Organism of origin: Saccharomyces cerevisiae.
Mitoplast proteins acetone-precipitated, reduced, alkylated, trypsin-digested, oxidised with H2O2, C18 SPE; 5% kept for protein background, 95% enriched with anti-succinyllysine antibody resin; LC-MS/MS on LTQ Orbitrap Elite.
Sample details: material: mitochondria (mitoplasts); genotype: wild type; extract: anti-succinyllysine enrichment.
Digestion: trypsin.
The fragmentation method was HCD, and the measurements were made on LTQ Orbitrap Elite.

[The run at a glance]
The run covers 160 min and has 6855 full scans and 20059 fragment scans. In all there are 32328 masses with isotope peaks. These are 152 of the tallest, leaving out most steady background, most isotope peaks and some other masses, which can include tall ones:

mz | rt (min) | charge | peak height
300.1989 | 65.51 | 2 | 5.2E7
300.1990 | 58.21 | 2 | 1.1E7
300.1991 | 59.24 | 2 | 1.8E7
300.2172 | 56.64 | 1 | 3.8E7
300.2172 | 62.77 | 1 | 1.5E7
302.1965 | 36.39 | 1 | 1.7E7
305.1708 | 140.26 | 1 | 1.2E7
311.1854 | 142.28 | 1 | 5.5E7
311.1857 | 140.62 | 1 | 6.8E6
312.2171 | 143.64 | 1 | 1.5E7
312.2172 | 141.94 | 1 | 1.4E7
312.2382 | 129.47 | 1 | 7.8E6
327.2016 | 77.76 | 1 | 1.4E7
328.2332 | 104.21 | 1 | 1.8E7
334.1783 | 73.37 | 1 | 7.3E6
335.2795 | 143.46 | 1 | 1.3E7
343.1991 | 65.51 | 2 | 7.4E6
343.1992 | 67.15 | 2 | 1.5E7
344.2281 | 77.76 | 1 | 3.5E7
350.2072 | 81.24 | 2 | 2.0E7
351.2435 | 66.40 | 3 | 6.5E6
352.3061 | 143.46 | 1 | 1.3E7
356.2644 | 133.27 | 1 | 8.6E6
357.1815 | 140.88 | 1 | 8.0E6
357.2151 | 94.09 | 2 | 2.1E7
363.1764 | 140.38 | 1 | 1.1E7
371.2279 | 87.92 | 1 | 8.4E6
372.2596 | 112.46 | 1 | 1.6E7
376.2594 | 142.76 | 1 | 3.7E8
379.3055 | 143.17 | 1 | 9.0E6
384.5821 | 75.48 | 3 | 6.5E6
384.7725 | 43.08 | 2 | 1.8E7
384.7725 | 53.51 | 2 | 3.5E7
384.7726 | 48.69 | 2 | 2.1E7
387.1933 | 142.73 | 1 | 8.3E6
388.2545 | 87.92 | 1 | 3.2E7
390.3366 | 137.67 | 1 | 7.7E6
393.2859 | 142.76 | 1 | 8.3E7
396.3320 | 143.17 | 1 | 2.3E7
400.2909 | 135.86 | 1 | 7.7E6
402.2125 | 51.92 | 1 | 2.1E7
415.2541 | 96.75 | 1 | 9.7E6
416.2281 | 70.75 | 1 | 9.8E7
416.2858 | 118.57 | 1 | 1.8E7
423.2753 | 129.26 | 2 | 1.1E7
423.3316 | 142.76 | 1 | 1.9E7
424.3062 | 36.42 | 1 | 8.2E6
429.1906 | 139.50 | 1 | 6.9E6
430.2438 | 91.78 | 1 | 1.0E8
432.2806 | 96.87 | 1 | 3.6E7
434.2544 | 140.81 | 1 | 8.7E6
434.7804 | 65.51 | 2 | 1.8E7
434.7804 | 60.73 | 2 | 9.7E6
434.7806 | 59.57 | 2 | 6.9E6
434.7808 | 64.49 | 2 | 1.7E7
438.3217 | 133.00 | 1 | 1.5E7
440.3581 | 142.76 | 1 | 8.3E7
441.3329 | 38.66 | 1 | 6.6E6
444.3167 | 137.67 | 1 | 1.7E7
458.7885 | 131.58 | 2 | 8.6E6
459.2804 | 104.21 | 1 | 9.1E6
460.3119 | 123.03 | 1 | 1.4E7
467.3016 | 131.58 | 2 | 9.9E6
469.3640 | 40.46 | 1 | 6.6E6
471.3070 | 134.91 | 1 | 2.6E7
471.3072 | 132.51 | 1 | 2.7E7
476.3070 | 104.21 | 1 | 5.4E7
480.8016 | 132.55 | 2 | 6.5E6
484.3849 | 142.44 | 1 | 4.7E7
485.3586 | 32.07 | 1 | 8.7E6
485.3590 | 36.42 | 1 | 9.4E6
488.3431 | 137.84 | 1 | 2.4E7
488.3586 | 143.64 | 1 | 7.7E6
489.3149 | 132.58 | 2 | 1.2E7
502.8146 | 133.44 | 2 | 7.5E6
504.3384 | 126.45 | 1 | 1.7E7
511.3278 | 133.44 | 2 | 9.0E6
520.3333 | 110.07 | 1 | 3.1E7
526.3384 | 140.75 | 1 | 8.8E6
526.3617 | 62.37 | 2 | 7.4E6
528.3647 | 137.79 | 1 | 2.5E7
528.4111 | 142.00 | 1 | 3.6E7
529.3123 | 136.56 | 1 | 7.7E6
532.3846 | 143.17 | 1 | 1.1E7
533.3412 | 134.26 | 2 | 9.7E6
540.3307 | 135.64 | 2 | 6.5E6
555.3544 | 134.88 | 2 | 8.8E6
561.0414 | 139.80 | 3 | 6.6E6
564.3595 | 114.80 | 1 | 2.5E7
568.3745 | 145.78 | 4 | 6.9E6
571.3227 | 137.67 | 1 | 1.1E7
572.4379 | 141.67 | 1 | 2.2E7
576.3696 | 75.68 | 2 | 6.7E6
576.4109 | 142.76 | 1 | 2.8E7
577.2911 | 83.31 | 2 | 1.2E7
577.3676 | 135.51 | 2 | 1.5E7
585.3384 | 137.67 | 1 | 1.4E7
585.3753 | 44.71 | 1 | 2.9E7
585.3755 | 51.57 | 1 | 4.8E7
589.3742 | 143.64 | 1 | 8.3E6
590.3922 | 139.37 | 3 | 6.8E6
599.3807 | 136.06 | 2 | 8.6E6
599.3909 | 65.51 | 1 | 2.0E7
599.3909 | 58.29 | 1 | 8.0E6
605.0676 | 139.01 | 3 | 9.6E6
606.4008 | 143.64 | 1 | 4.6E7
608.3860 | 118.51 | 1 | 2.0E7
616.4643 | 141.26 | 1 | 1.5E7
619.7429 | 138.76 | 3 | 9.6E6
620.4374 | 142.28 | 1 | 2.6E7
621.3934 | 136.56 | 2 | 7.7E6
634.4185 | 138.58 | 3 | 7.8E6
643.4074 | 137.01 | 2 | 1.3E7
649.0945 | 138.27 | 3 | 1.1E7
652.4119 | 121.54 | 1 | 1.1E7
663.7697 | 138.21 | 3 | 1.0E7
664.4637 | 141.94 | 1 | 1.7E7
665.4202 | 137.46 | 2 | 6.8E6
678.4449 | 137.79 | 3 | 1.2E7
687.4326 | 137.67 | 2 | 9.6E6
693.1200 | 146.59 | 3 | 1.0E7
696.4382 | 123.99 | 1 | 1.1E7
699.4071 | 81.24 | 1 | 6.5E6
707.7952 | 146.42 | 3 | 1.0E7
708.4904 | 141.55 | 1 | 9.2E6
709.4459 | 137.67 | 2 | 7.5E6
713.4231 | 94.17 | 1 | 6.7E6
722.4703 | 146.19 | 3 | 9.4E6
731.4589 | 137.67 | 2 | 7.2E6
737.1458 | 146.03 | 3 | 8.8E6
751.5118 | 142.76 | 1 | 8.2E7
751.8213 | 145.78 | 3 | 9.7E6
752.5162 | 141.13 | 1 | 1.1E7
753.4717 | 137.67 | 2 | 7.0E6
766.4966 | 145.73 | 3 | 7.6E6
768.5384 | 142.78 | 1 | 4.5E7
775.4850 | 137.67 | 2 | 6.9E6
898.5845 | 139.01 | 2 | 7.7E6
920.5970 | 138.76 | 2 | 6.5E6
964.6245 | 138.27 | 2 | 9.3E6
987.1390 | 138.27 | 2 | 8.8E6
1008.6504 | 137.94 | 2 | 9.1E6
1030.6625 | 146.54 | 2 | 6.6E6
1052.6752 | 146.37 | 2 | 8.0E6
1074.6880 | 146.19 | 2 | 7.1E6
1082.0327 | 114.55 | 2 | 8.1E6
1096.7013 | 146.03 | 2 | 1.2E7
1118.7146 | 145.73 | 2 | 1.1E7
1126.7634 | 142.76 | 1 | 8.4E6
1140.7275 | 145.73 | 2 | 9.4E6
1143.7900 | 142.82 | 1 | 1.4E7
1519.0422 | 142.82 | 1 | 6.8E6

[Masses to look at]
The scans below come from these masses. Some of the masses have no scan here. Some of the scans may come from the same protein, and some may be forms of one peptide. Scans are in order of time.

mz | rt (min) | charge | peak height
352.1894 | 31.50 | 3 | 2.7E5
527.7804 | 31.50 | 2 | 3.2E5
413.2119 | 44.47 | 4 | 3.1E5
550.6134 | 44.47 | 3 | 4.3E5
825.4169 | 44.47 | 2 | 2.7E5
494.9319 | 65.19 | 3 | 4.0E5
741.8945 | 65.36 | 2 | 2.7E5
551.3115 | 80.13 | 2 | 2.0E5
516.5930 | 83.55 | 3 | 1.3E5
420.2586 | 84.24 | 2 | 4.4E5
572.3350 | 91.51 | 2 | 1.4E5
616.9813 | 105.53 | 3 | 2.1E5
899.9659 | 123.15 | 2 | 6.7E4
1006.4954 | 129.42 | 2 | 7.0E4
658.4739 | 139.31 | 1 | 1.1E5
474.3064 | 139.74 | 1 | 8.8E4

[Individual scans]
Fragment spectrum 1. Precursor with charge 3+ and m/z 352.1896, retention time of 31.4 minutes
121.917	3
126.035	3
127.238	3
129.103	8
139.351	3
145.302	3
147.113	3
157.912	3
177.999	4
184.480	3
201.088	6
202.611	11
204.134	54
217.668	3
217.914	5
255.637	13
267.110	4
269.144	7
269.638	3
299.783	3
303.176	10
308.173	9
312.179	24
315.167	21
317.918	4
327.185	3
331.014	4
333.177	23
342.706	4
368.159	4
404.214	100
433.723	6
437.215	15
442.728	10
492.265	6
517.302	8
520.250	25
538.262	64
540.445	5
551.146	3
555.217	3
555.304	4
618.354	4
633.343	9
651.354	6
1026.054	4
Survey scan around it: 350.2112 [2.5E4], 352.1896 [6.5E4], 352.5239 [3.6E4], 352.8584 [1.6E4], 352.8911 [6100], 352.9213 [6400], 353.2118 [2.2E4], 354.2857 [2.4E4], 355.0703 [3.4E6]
Assigned peaks:
  129.103 y1-H2O+
  147.113 y1+
  201.088 int(AE)
  202.611 y4++
  204.134 y2+
  267.110 int(HE)
  269.638 b5++
  308.173 b3+
  315.167 y3-H2O+
  333.177 y3+
  368.159 int(HET)
  404.214 y4+
  433.723 y8-H2O++
  437.215 b4+
  442.728 y8++
  492.265 y9++
  517.302 y5+
  520.250 b5-H2O+
  538.262 b5+
  618.354 y6+
  633.343 b6-H2O+
  651.354 b6+
Call: AVHETIAEGK - 99%
Protein: Isocitrate dehydrogenase [NAD] subunit 1, mitochondrial (IDH1, P28834)

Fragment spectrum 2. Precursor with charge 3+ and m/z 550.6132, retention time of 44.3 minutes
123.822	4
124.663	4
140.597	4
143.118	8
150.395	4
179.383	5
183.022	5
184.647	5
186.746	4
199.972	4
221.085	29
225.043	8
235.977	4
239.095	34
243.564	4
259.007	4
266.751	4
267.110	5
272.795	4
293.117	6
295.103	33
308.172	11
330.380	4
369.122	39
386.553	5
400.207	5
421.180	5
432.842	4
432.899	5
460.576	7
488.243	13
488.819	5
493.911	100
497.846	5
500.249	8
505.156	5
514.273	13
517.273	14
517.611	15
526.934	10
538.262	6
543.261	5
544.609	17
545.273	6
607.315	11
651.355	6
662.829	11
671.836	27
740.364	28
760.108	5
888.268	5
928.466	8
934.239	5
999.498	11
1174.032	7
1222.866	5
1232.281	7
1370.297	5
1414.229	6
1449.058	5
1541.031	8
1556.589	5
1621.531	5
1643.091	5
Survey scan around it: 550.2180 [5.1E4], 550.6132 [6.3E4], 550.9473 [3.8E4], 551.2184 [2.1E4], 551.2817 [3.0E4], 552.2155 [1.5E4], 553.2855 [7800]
Compared with scan 1, this peptide measures about 595.27 Da heavier. Shared peaks include that scan's b3+, b5+ and b6+. Shifted by that mass, divided by the ion's charge: scan 1's y4+ to 999.498 (y8+ here), y4++ to 500.249 (y8++ here), y8++ to 740.364 (y12++ here).
Assigned peaks:
  143.118 a2+
  308.172 b3+
  400.207 y6++
  493.911 y12+++
  500.249 y8++
  514.273 y4+
  526.934 y13+++
  538.262 b5+
  544.609 prec-H2O+++
  607.315 y10++
  651.355 b6+
  662.829 y11-H2O++
  671.836 y11++
  740.364 y12++
  999.498 y8+
Call: AVHETIAEGK(+100.02)HTTR - 99%
Protein: Isocitrate dehydrogenase [NAD] subunit 1, mitochondrial (IDH1, P28834)

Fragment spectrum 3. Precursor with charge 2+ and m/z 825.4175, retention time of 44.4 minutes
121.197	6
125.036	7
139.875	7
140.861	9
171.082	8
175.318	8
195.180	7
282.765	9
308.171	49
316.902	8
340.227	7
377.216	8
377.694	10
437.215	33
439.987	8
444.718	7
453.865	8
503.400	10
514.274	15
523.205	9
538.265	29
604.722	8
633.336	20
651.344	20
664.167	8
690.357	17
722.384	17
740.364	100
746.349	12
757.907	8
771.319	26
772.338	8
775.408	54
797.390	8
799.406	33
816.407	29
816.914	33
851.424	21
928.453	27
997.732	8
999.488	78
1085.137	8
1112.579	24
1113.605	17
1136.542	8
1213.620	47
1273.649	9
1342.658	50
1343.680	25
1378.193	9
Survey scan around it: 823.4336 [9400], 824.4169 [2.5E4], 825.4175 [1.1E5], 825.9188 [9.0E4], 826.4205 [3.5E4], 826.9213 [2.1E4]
Same neutral mass as scan 2, at another charge and at about the same time. The peaks in common include that scan's b3+, b5+, b6+, y4+, y8+ and y12++.
Assigned peaks:
  308.171 b3+
  377.216 y3+
  437.215 b4+
  514.274 y4+
  538.265 b5+
  633.336 b6-H2O+
  651.344 b6+
  722.384 b7+
  740.364 y12++
  799.406 y6+
  816.407 prec-H2O++
  816.914 prec-NH3++
  851.424 b8+
  928.453 y7+
  999.488 y8+
  1112.579 y9+
  1213.620 y10+
  1342.658 y11+
Call: AVHETIAEGK(+100.02)HTTR - 99%
Protein: Isocitrate dehydrogenase [NAD] subunit 1, mitochondrial (IDH1, P28834)

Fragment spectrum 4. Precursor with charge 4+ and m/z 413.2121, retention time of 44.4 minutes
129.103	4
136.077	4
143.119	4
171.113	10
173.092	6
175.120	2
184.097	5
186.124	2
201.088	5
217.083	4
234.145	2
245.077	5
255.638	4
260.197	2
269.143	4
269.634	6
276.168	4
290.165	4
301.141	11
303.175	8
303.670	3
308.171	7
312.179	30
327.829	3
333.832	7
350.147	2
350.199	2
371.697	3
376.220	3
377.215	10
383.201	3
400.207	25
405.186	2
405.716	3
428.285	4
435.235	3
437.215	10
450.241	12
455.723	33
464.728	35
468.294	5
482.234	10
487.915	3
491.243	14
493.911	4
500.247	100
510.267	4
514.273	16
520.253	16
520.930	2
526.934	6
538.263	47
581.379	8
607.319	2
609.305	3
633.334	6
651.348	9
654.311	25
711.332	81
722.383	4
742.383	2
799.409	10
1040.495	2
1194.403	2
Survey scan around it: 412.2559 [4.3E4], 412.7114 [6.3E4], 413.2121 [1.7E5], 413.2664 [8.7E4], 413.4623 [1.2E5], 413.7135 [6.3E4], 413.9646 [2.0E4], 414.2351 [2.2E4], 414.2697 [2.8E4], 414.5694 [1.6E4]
Same neutral mass as scan 3, at another charge and at about the same time. The peaks in common include that scan's b3+, b4+, b5+, b6+, b7+, y3+, y4+ and y6+.
Assigned peaks:
  143.119 a2+
  171.113 b2+
  173.092 int(AE-CO)
  175.120 y1+
  201.088 int(AE)
  269.634 b5++
  276.168 y2+
  290.165 b3-H2O+
  308.171 b3+
  333.832 y8+++
  371.697 y5++
  377.215 y3+
  400.207 y6++
  437.215 b4+
  455.723 y7-H2O++
  464.728 y7++
  491.243 y8-H2O++
  493.911 y12+++
  500.247 y8++
  510.267 a5+
  514.273 y4+
  520.253 b5-H2O+
  526.934 y13+++
  538.263 b5+
  607.319 y10++
  633.334 b6-H2O+
  651.348 b6+
  722.383 b7+
  742.383 y5+
  799.409 y6+
Call: AVHETIAEGK(+100.02)HTTR - 99%
Protein: Isocitrate dehydrogenase [NAD] subunit 1, mitochondrial (IDH1, P28834)

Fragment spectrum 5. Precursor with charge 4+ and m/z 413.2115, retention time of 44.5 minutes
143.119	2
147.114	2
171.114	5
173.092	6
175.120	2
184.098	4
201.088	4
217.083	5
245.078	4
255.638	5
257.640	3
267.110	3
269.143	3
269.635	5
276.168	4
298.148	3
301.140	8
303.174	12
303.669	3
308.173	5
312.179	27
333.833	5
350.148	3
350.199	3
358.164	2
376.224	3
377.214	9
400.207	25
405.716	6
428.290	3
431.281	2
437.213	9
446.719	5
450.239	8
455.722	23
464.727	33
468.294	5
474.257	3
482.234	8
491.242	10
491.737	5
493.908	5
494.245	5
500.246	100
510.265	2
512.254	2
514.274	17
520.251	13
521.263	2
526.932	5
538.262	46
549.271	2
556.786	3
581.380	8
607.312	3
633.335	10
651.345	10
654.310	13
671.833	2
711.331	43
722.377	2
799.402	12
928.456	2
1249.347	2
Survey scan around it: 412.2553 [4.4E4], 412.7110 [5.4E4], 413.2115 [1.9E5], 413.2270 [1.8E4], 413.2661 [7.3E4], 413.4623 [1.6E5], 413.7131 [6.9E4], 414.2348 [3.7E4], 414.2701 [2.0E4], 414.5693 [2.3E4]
Same neutral mass as scan 2, in a different charge state and at about the same time. The peaks in common include scan 2's b6+, y4+, y6++, y8++, y10++, y11++, y12+++ and y13+++.
Assigned peaks:
  143.119 a2+
  171.114 b2+
  173.092 int(AE-CO)
  175.120 y1+
  201.088 int(AE)
  257.640 y4++
  267.110 int(HE)
  269.635 b5++
  276.168 y2+
  308.173 b3+
  333.833 y8+++
  377.214 y3+
  400.207 y6++
  437.213 b4+
  455.722 y7-H2O++
  464.727 y7++
  491.242 y8-H2O++
  491.737 y8-NH3++
  493.908 y12+++
  494.245 y12+++ isotope
  500.246 y8++
  510.265 a5+
  514.274 y4+
  520.251 b5-H2O+
  526.932 y13+++
  538.262 b5+
  556.786 y9++
  607.312 y10++
  633.335 b6-H2O+
  651.345 b6+
  671.833 y11++
  722.377 b7+
  799.402 y6+
  928.456 y7+
Call: AVHETIAEGK(+100.02)HTTR - 99%
Protein: Isocitrate dehydrogenase [NAD] subunit 1, mitochondrial (IDH1, P28834)

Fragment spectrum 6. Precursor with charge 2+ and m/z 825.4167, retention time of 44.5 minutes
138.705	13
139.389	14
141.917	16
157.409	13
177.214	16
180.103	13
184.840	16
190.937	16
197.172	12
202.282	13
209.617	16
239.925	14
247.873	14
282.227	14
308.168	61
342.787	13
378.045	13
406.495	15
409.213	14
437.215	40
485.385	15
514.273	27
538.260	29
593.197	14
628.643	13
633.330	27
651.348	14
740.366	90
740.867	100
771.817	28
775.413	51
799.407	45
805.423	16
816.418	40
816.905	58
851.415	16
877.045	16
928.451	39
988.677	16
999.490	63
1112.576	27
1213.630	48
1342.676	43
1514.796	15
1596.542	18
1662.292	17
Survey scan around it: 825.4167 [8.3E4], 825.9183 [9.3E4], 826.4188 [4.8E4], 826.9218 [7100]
Same neutral mass as scan 4, at another charge and at about the same time. Recurring here: scan 4's b3+, b4+, b5+, b6+, y4+ and y6+.
Assigned peaks:
  308.168 b3+
  437.215 b4+
  514.273 y4+
  538.260 b5+
  633.330 b6-H2O+
  651.348 b6+
  740.366 y12++
  740.867 y12++ isotope
  799.407 y6+
  816.418 prec-H2O++
  816.905 prec-NH3++
  851.415 b8+
  928.451 y7+
  999.490 y8+
  1112.576 y9+
  1213.630 y10+
  1342.676 y11+
Call: AVHETIAEGK(+100.02)HTTR - 99%
Protein: Isocitrate dehydrogenase [NAD] subunit 1, mitochondrial (IDH1, P28834)

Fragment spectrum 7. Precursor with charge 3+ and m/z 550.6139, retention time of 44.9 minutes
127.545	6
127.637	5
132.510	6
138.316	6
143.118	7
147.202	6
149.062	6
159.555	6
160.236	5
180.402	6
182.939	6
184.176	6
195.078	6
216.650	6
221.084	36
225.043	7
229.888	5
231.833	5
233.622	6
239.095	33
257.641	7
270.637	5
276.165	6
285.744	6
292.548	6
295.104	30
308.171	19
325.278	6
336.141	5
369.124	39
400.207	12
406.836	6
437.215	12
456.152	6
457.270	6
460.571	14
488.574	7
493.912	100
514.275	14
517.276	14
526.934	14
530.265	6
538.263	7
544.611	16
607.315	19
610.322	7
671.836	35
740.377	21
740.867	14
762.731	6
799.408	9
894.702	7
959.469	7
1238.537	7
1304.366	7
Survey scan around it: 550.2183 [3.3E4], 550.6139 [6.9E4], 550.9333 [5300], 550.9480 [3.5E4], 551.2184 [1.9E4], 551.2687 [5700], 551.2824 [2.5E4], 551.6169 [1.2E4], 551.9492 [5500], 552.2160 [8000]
Same neutral mass as scan 4, in a different charge state and at about the same time. Shared peaks include that scan's b5+, y2+, y4+, y6+, y6++, y10++, y12+++ and y13+++.
Assigned peaks:
  143.118 a2+
  257.641 y4++
  276.165 y2+
  308.171 b3+
  400.207 y6++
  437.215 b4+
  493.912 y12+++
  514.275 y4+
  526.934 y13+++
  538.263 b5+
  544.611 prec-H2O+++
  607.315 y10++
  671.836 y11++
  799.408 y6+
Call: AVHETIAEGK(+100.02)HTTR - 99%
Protein: Isocitrate dehydrogenase [NAD] subunit 1, mitochondrial (IDH1, P28834)

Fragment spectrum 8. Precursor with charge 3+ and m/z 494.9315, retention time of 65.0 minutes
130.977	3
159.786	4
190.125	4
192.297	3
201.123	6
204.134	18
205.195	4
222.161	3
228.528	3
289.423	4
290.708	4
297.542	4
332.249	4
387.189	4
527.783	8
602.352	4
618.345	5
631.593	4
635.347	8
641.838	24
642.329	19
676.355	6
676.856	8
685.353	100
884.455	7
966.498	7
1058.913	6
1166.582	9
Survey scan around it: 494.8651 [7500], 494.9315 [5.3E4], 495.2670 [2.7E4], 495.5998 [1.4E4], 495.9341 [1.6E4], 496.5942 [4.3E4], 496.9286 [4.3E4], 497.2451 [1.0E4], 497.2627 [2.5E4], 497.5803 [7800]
Compared with scan 1, the neutral mass is about 428.23 Da heavier. Recurring here: that scan's y2+ and y6+. Shifted by that mass: scan 1's b5+ to 966.498 (b8+ here).
Assigned peaks:
  201.123 b2+
  204.134 y2+
  387.189 y4-NH3+
  527.783 y10++
  618.345 y6+
  641.838 y11++
  676.355 y12-H2O++
  676.856 y12-H2O++ isotope
  685.353 y12++
  884.455 y8+
  966.498 b8+
Call: ISK(+100.02)AVHETIAEGK - 99%
Protein: Isocitrate dehydrogenase [NAD] subunit 1, mitochondrial (IDH1, P28834)

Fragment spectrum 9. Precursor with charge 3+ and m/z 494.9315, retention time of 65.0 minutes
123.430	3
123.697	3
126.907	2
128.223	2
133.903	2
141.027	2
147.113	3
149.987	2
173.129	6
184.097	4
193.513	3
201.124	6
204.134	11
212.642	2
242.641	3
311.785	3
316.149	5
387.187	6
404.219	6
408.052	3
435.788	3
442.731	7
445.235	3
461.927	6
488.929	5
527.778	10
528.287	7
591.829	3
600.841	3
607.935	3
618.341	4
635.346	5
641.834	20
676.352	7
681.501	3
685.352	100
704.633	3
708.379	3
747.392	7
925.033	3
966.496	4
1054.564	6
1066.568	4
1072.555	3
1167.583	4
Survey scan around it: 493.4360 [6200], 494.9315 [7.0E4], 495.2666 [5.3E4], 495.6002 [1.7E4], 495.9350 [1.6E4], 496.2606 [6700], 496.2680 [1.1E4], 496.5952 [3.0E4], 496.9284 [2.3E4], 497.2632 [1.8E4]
The same precursor as scan 8 and at about the same time. Shared peaks include scan 8's b2+, b8+, y2+, y6+, y10++, y11++ and y12++.
Assigned peaks:
  147.113 y1+
  173.129 a2+
  201.124 b2+
  204.134 y2+
  316.149 y3-NH3+
  387.187 y4-NH3+
  404.219 y4+
  442.731 y8++
  488.929 prec-H2O+++
  527.778 y10++
  618.341 y6+
  641.834 y11++
  676.352 y12-H2O++
  685.352 y12++
  747.392 y7+
  966.496 b8+
  1054.564 y10+
Call: ISK(+100.02)AVHETIAEGK - 99%
Protein: Isocitrate dehydrogenase [NAD] subunit 1, mitochondrial (IDH1, P28834)

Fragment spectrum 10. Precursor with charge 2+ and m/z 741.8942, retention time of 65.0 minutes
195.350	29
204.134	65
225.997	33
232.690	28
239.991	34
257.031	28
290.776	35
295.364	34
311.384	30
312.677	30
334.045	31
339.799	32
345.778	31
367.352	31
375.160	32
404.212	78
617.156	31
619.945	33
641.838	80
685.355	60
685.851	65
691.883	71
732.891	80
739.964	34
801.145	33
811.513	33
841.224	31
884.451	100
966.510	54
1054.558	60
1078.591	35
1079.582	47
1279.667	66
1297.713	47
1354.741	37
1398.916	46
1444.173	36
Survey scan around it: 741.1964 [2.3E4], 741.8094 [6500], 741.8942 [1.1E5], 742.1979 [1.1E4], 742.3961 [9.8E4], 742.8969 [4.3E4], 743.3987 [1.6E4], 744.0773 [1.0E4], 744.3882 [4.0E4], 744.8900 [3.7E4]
The same neutral mass as scan 8, at another charge and at about the same time. The peaks in common include that scan's y2+, y8+, y11++ and y12++.
Assigned peaks:
  204.134 y2+
  404.212 y4+
  641.838 y11++
  685.355 y12++
  685.851 y12++ isotope
  732.891 prec-H2O++
  884.451 y8+
  1054.558 y10+
  1079.582 b9+
  1279.667 b11+
Call: ISK(+100.02)AVHETIAEGK - 99%
Protein: Isocitrate dehydrogenase [NAD] subunit 1, mitochondrial (IDH1, P28834)

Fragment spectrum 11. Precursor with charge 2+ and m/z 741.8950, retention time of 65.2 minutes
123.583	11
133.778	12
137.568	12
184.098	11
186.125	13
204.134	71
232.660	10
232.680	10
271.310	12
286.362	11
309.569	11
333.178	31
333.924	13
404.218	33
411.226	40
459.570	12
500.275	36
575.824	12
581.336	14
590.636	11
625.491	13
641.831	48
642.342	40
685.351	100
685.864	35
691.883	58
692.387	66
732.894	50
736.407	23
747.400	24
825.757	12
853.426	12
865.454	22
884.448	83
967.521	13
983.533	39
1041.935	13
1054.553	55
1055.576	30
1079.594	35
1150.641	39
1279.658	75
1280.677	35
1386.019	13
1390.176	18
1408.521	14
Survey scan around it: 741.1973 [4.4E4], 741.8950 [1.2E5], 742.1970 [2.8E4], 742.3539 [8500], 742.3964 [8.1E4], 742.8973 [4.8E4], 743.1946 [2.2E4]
Same precursor as scan 10 and at about the same time. The peaks in common include that scan's b9+, b11+, y2+, y4+, y8+, y10+, y11++ and y12++.
Assigned peaks:
  186.125 y2-H2O+
  204.134 y2+
  333.178 y3+
  404.218 y4+
  411.226 b3-H2O+
  500.275 b4+
  581.336 b5-H2O+
  641.831 y11++
  685.351 y12++
  732.894 prec-H2O++
  736.407 b6+
  747.400 y7+
  865.454 b7+
  884.448 y8+
  983.533 y9+
  1054.553 y10+
  1079.594 b9+
  1279.658 b11+
Call: ISK(+100.02)AVHETIAEGK - 99%
Protein: Isocitrate dehydrogenase [NAD] subunit 1, mitochondrial (IDH1, P28834)

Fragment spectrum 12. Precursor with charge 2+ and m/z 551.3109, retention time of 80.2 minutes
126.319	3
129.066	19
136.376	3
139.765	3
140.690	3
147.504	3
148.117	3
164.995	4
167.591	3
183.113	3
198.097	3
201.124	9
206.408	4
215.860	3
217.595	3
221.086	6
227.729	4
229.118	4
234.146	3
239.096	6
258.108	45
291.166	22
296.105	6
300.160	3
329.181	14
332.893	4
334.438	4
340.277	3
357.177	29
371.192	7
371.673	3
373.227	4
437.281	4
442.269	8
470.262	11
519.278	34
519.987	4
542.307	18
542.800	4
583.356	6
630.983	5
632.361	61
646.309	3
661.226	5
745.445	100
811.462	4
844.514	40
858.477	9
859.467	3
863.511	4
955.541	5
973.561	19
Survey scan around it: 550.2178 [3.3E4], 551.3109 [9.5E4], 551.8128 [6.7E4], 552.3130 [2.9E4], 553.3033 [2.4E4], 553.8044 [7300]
Assigned peaks:
  291.166 y3+
  329.181 a3+
  357.177 b3+
  373.227 y6++
  442.269 a4+
  470.262 b4+
  519.278 y4+
  542.307 prec-H2O++
  542.800 prec-NH3++
  583.356 b5+
  632.361 y5+
  745.445 y6+
  811.462 b6+
Call: LNEILK(+100.02)SGK - 80%; alternatively anything else - 20%
Protein: TATA-binding protein-associated factor MOT1 (MOT1, P32333), if the peptide is right

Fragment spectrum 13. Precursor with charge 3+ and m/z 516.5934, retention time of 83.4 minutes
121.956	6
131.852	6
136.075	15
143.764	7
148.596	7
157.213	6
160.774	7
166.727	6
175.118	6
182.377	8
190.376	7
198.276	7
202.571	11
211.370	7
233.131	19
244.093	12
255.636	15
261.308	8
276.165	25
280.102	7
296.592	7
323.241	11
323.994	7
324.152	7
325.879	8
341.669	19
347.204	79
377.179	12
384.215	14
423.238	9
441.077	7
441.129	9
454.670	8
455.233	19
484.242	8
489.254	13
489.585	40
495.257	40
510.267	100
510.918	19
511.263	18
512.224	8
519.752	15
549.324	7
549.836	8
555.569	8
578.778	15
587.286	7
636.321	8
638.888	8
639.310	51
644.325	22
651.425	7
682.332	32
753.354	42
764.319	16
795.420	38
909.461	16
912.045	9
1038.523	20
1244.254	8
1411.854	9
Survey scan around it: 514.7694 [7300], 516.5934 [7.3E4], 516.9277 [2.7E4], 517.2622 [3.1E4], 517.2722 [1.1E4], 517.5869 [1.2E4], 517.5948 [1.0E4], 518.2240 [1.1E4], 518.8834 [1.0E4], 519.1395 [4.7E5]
Assigned peaks:
  136.075 Imm-Y
  175.118 y1+
  233.131 a2+
  244.093 int(NE)
  255.636 y4++
  276.165 y2+
  341.669 b6++
  347.204 y3+
  377.179 y6++
  455.233 b8++
  495.257 prec-CH4SO+++
  510.267 y4+
  510.918 prec-NH3+++
  512.224 b4+
  519.752 b9++
  639.310 y5+
  644.325 y11++
  682.332 b6+
  753.354 y6+
  795.420 b7+
  909.461 b8+
Call: M(+15.99)LNHLGLNEYATR - 99%
Protein: Isocitrate dehydrogenase [NAD] subunit 1, mitochondrial (IDH1, P28834)

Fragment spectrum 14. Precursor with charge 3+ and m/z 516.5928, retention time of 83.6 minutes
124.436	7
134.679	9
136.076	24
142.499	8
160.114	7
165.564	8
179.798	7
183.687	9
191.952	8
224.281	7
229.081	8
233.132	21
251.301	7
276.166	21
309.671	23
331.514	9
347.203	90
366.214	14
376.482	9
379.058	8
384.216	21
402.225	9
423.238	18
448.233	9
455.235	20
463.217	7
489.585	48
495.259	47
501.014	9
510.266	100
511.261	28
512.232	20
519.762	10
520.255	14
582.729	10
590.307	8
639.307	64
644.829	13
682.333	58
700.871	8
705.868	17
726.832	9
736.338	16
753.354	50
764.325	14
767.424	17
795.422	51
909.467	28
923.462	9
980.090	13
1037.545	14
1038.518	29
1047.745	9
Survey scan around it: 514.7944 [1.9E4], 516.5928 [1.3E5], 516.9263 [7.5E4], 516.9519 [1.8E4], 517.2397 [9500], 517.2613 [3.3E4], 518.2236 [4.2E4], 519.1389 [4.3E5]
The same precursor as scan 13 and at about the same time. Recurring here: scan 13's b8+, b8++, b9++, y2+, y3+, y4+, y5+ and y6+.
Assigned peaks:
  136.076 Imm-Y
  233.132 a2+
  276.166 y2+
  347.203 y3+
  448.233 b4-CH4SO+
  455.235 b8++
  495.259 prec-CH4SO+++
  510.266 y4+
  512.232 b4+
  519.762 b9++
  639.307 y5+
  682.333 b6+
  700.871 y12++
  736.338 y6-NH3+
  753.354 y6+
  767.424 a7+
  795.422 b7+
  909.467 b8+
  923.462 y8+
  1038.518 b9+
Call: M(+15.99)LNHLGLNEYATR - 99%
Protein: Isocitrate dehydrogenase [NAD] subunit 1, mitochondrial (IDH1, P28834)

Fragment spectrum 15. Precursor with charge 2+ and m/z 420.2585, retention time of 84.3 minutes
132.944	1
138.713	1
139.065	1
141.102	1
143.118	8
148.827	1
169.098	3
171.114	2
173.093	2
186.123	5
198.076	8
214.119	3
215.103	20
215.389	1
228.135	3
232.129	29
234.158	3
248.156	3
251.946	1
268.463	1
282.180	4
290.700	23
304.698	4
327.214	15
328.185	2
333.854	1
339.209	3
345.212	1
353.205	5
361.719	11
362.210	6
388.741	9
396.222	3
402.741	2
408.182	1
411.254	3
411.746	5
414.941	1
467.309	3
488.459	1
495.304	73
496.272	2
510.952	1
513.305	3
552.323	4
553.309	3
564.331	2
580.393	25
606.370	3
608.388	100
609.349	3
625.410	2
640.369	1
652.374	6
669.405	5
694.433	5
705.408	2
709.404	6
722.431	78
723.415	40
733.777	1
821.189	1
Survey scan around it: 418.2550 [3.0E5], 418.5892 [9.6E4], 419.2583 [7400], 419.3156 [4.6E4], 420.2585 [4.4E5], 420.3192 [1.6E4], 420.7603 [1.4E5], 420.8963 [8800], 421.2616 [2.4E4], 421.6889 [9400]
Assigned peaks: -
Call: no reliable match

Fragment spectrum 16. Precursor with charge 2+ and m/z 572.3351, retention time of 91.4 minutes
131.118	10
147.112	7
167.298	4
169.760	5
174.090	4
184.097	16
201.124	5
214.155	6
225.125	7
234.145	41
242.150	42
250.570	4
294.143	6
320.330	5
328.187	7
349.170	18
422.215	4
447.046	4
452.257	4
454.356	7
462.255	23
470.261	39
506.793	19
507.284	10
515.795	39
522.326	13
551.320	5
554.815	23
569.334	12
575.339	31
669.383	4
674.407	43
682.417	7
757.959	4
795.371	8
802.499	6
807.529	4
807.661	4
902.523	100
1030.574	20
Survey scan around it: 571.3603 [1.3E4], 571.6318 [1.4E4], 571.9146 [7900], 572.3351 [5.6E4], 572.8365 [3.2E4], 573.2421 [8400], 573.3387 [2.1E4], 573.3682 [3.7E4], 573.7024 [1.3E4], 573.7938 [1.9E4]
Assigned peaks:
  147.112 y1+
  214.155 a2+
  225.125 b2-NH3+
  234.145 y2+
  242.150 b2+
  328.187 int(K(+100.02)V)
  349.170 y3+
  452.257 b3-H2O+
  462.255 y4+
  470.261 b3+
  506.793 y8-H2O++
  507.284 y8-NH3++
  515.795 y8++
  551.320 b4-H2O+
  569.334 b4+
  575.339 y5+
  674.407 y6+
  682.417 b5+
  902.523 y7+
  1030.574 y8+
Call: IQK(+100.02)VLLDSK - 99%
Protein: Small ribosomal subunit protein eS7A (RPS7A, P26786) (or a close relative)

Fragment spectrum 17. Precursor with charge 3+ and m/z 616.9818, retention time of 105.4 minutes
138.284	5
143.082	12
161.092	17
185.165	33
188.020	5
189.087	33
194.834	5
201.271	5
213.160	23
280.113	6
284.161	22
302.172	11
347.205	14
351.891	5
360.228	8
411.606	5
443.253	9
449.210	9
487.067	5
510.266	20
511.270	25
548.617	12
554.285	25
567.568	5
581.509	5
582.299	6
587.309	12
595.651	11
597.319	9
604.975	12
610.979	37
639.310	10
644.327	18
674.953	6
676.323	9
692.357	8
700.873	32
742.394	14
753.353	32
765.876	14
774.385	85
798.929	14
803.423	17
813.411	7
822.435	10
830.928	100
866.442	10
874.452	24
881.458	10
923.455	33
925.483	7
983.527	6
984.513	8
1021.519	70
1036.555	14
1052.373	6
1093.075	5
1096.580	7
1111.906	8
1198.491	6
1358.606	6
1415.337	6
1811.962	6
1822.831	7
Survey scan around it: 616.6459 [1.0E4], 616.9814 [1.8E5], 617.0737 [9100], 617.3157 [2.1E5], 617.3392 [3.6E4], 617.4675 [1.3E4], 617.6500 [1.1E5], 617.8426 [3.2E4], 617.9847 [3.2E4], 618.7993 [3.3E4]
Relative to scan 13, the neutral mass is about 301.17 Da heavier. Recurring here: scan 13's y3+, y4+, y5+, y6+ and y11++. Moved by the same mass: scan 13's b7+ to 1096.580 (b10+ here).
Assigned peaks:
  161.092 a2+
  189.087 b2+
  284.161 b3-H2O+
  302.172 b3+
  347.205 y3+
  449.210 b4+
  510.266 y4+
  554.285 y14+++
  587.309 y10++
  595.651 prec-CH4SO+++
  610.979 prec-H2O+++
  639.310 y5+
  644.327 y11++
  676.323 b6+
  692.357 y12-NH3++
  700.873 y12++
  753.353 y6+
  765.876 y13-NH3++
  774.385 y13++
  798.929 y14-CH4SO++
  830.928 y14++
  866.442 y7+
  881.458 y15++
  923.455 y8+
  1036.555 y9+
  1096.580 b10+
Call: STLM(+15.99)LNHLGLNEYATR - 99%
Protein: Isocitrate dehydrogenase [NAD] subunit 1, mitochondrial (IDH1, P28834)

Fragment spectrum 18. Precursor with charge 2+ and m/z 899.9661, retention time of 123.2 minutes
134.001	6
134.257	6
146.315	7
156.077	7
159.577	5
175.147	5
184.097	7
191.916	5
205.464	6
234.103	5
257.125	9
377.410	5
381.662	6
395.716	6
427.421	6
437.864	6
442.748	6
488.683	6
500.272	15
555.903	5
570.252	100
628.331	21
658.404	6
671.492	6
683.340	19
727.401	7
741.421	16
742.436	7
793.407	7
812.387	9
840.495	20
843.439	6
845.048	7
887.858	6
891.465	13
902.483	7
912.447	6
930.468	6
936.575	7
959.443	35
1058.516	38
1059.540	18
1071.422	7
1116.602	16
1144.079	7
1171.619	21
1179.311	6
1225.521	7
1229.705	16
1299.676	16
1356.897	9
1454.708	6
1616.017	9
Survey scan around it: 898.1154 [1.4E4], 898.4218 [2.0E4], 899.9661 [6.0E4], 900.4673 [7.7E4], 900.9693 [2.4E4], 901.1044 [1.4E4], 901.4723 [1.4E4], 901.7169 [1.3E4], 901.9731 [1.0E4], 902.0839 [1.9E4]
Assigned peaks:
  156.077 y1+
  257.125 y2+
  500.272 b4+
  570.252 y5+
  628.331 b5+
  683.340 y6+
  741.421 b6+
  812.387 y7+
  840.495 b7+
  843.439 y14++
  891.465 prec-NH3++
  959.443 y8+
  1058.516 y9+
  1116.602 b9+
  1171.619 y10+
  1229.705 b10+
  1299.676 y11+
Call: LTGK(+100.02)QIVFEIPSETH - 99%
Protein: Small ribosomal subunit protein eS7A (RPS7A, P26786)

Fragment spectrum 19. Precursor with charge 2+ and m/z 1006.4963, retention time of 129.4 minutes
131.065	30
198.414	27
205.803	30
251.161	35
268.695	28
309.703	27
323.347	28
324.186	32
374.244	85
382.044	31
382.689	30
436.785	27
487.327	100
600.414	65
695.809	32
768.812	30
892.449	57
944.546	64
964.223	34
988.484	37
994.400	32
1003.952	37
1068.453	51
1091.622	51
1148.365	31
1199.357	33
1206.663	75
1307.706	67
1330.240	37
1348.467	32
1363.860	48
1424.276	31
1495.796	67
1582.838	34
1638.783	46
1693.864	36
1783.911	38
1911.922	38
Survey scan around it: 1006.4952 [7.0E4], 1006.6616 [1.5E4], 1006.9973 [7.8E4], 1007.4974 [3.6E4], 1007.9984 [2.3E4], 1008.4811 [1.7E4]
Assigned peaks:
  374.244 y3+
  487.327 y4+
  600.414 y5+
  892.449 y17++
  944.546 y8+
  1068.453 b11+
  1091.622 y9+
  1206.663 y10+
  1307.706 y11+
  1495.796 y13+
  1638.783 b16+
  1783.911 y17+
Call: DIGGSSSTTDFTNEIINKL - 90%
Protein: Isocitrate dehydrogenase [NAD] subunit 1, mitochondrial (IDH1, P28834)

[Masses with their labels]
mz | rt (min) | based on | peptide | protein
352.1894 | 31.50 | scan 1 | AVHETIAEGK | IDH1
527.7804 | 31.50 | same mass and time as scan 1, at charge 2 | AVHETIAEGK | IDH1
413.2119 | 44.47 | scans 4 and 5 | AVHETIAEGK(+100.02)HTTR | IDH1
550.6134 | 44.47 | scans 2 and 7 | AVHETIAEGK(+100.02)HTTR | IDH1
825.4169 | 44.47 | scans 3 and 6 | AVHETIAEGK(+100.02)HTTR | IDH1
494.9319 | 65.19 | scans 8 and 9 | ISK(+100.02)AVHETIAEGK | IDH1
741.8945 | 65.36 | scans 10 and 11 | ISK(+100.02)AVHETIAEGK | IDH1
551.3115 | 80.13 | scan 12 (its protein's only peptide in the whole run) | LNEILK(+100.02)SGK (uncertain) | MOT1, if the peptide is right (rests on one peptide)
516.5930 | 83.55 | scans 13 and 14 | M(+15.99)LNHLGLNEYATR | IDH1
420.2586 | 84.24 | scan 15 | no label | -
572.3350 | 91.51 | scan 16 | IQK(+100.02)VLLDSK | RPS7A (or a close relative)
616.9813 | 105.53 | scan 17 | STLM(+15.99)LNHLGLNEYATR | IDH1
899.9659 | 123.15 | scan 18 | LTGK(+100.02)QIVFEIPSETH | RPS7A
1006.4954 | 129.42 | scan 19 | DIGGSSSTTDFTNEIINKL | IDH1
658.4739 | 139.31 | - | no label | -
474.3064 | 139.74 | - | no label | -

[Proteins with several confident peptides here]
- Scans 1, 2, 3, 4, 5, 6, 7, 8, 9, 10, 11, 13, 14, 17 and 19: 6 peptides of Isocitrate dehydrogenase [NAD] subunit 1, mitochondrial (IDH1, P28834). These scans cover residues 306-357 of its 360 residues.
- Scans 16 and 18: 2 peptides of Small ribosomal subunit protein eS7A (RPS7A, P26786). These scans cover residues 149-157 and 176-190 of its 190 residues. 1 of the peptides could also come from a close relative.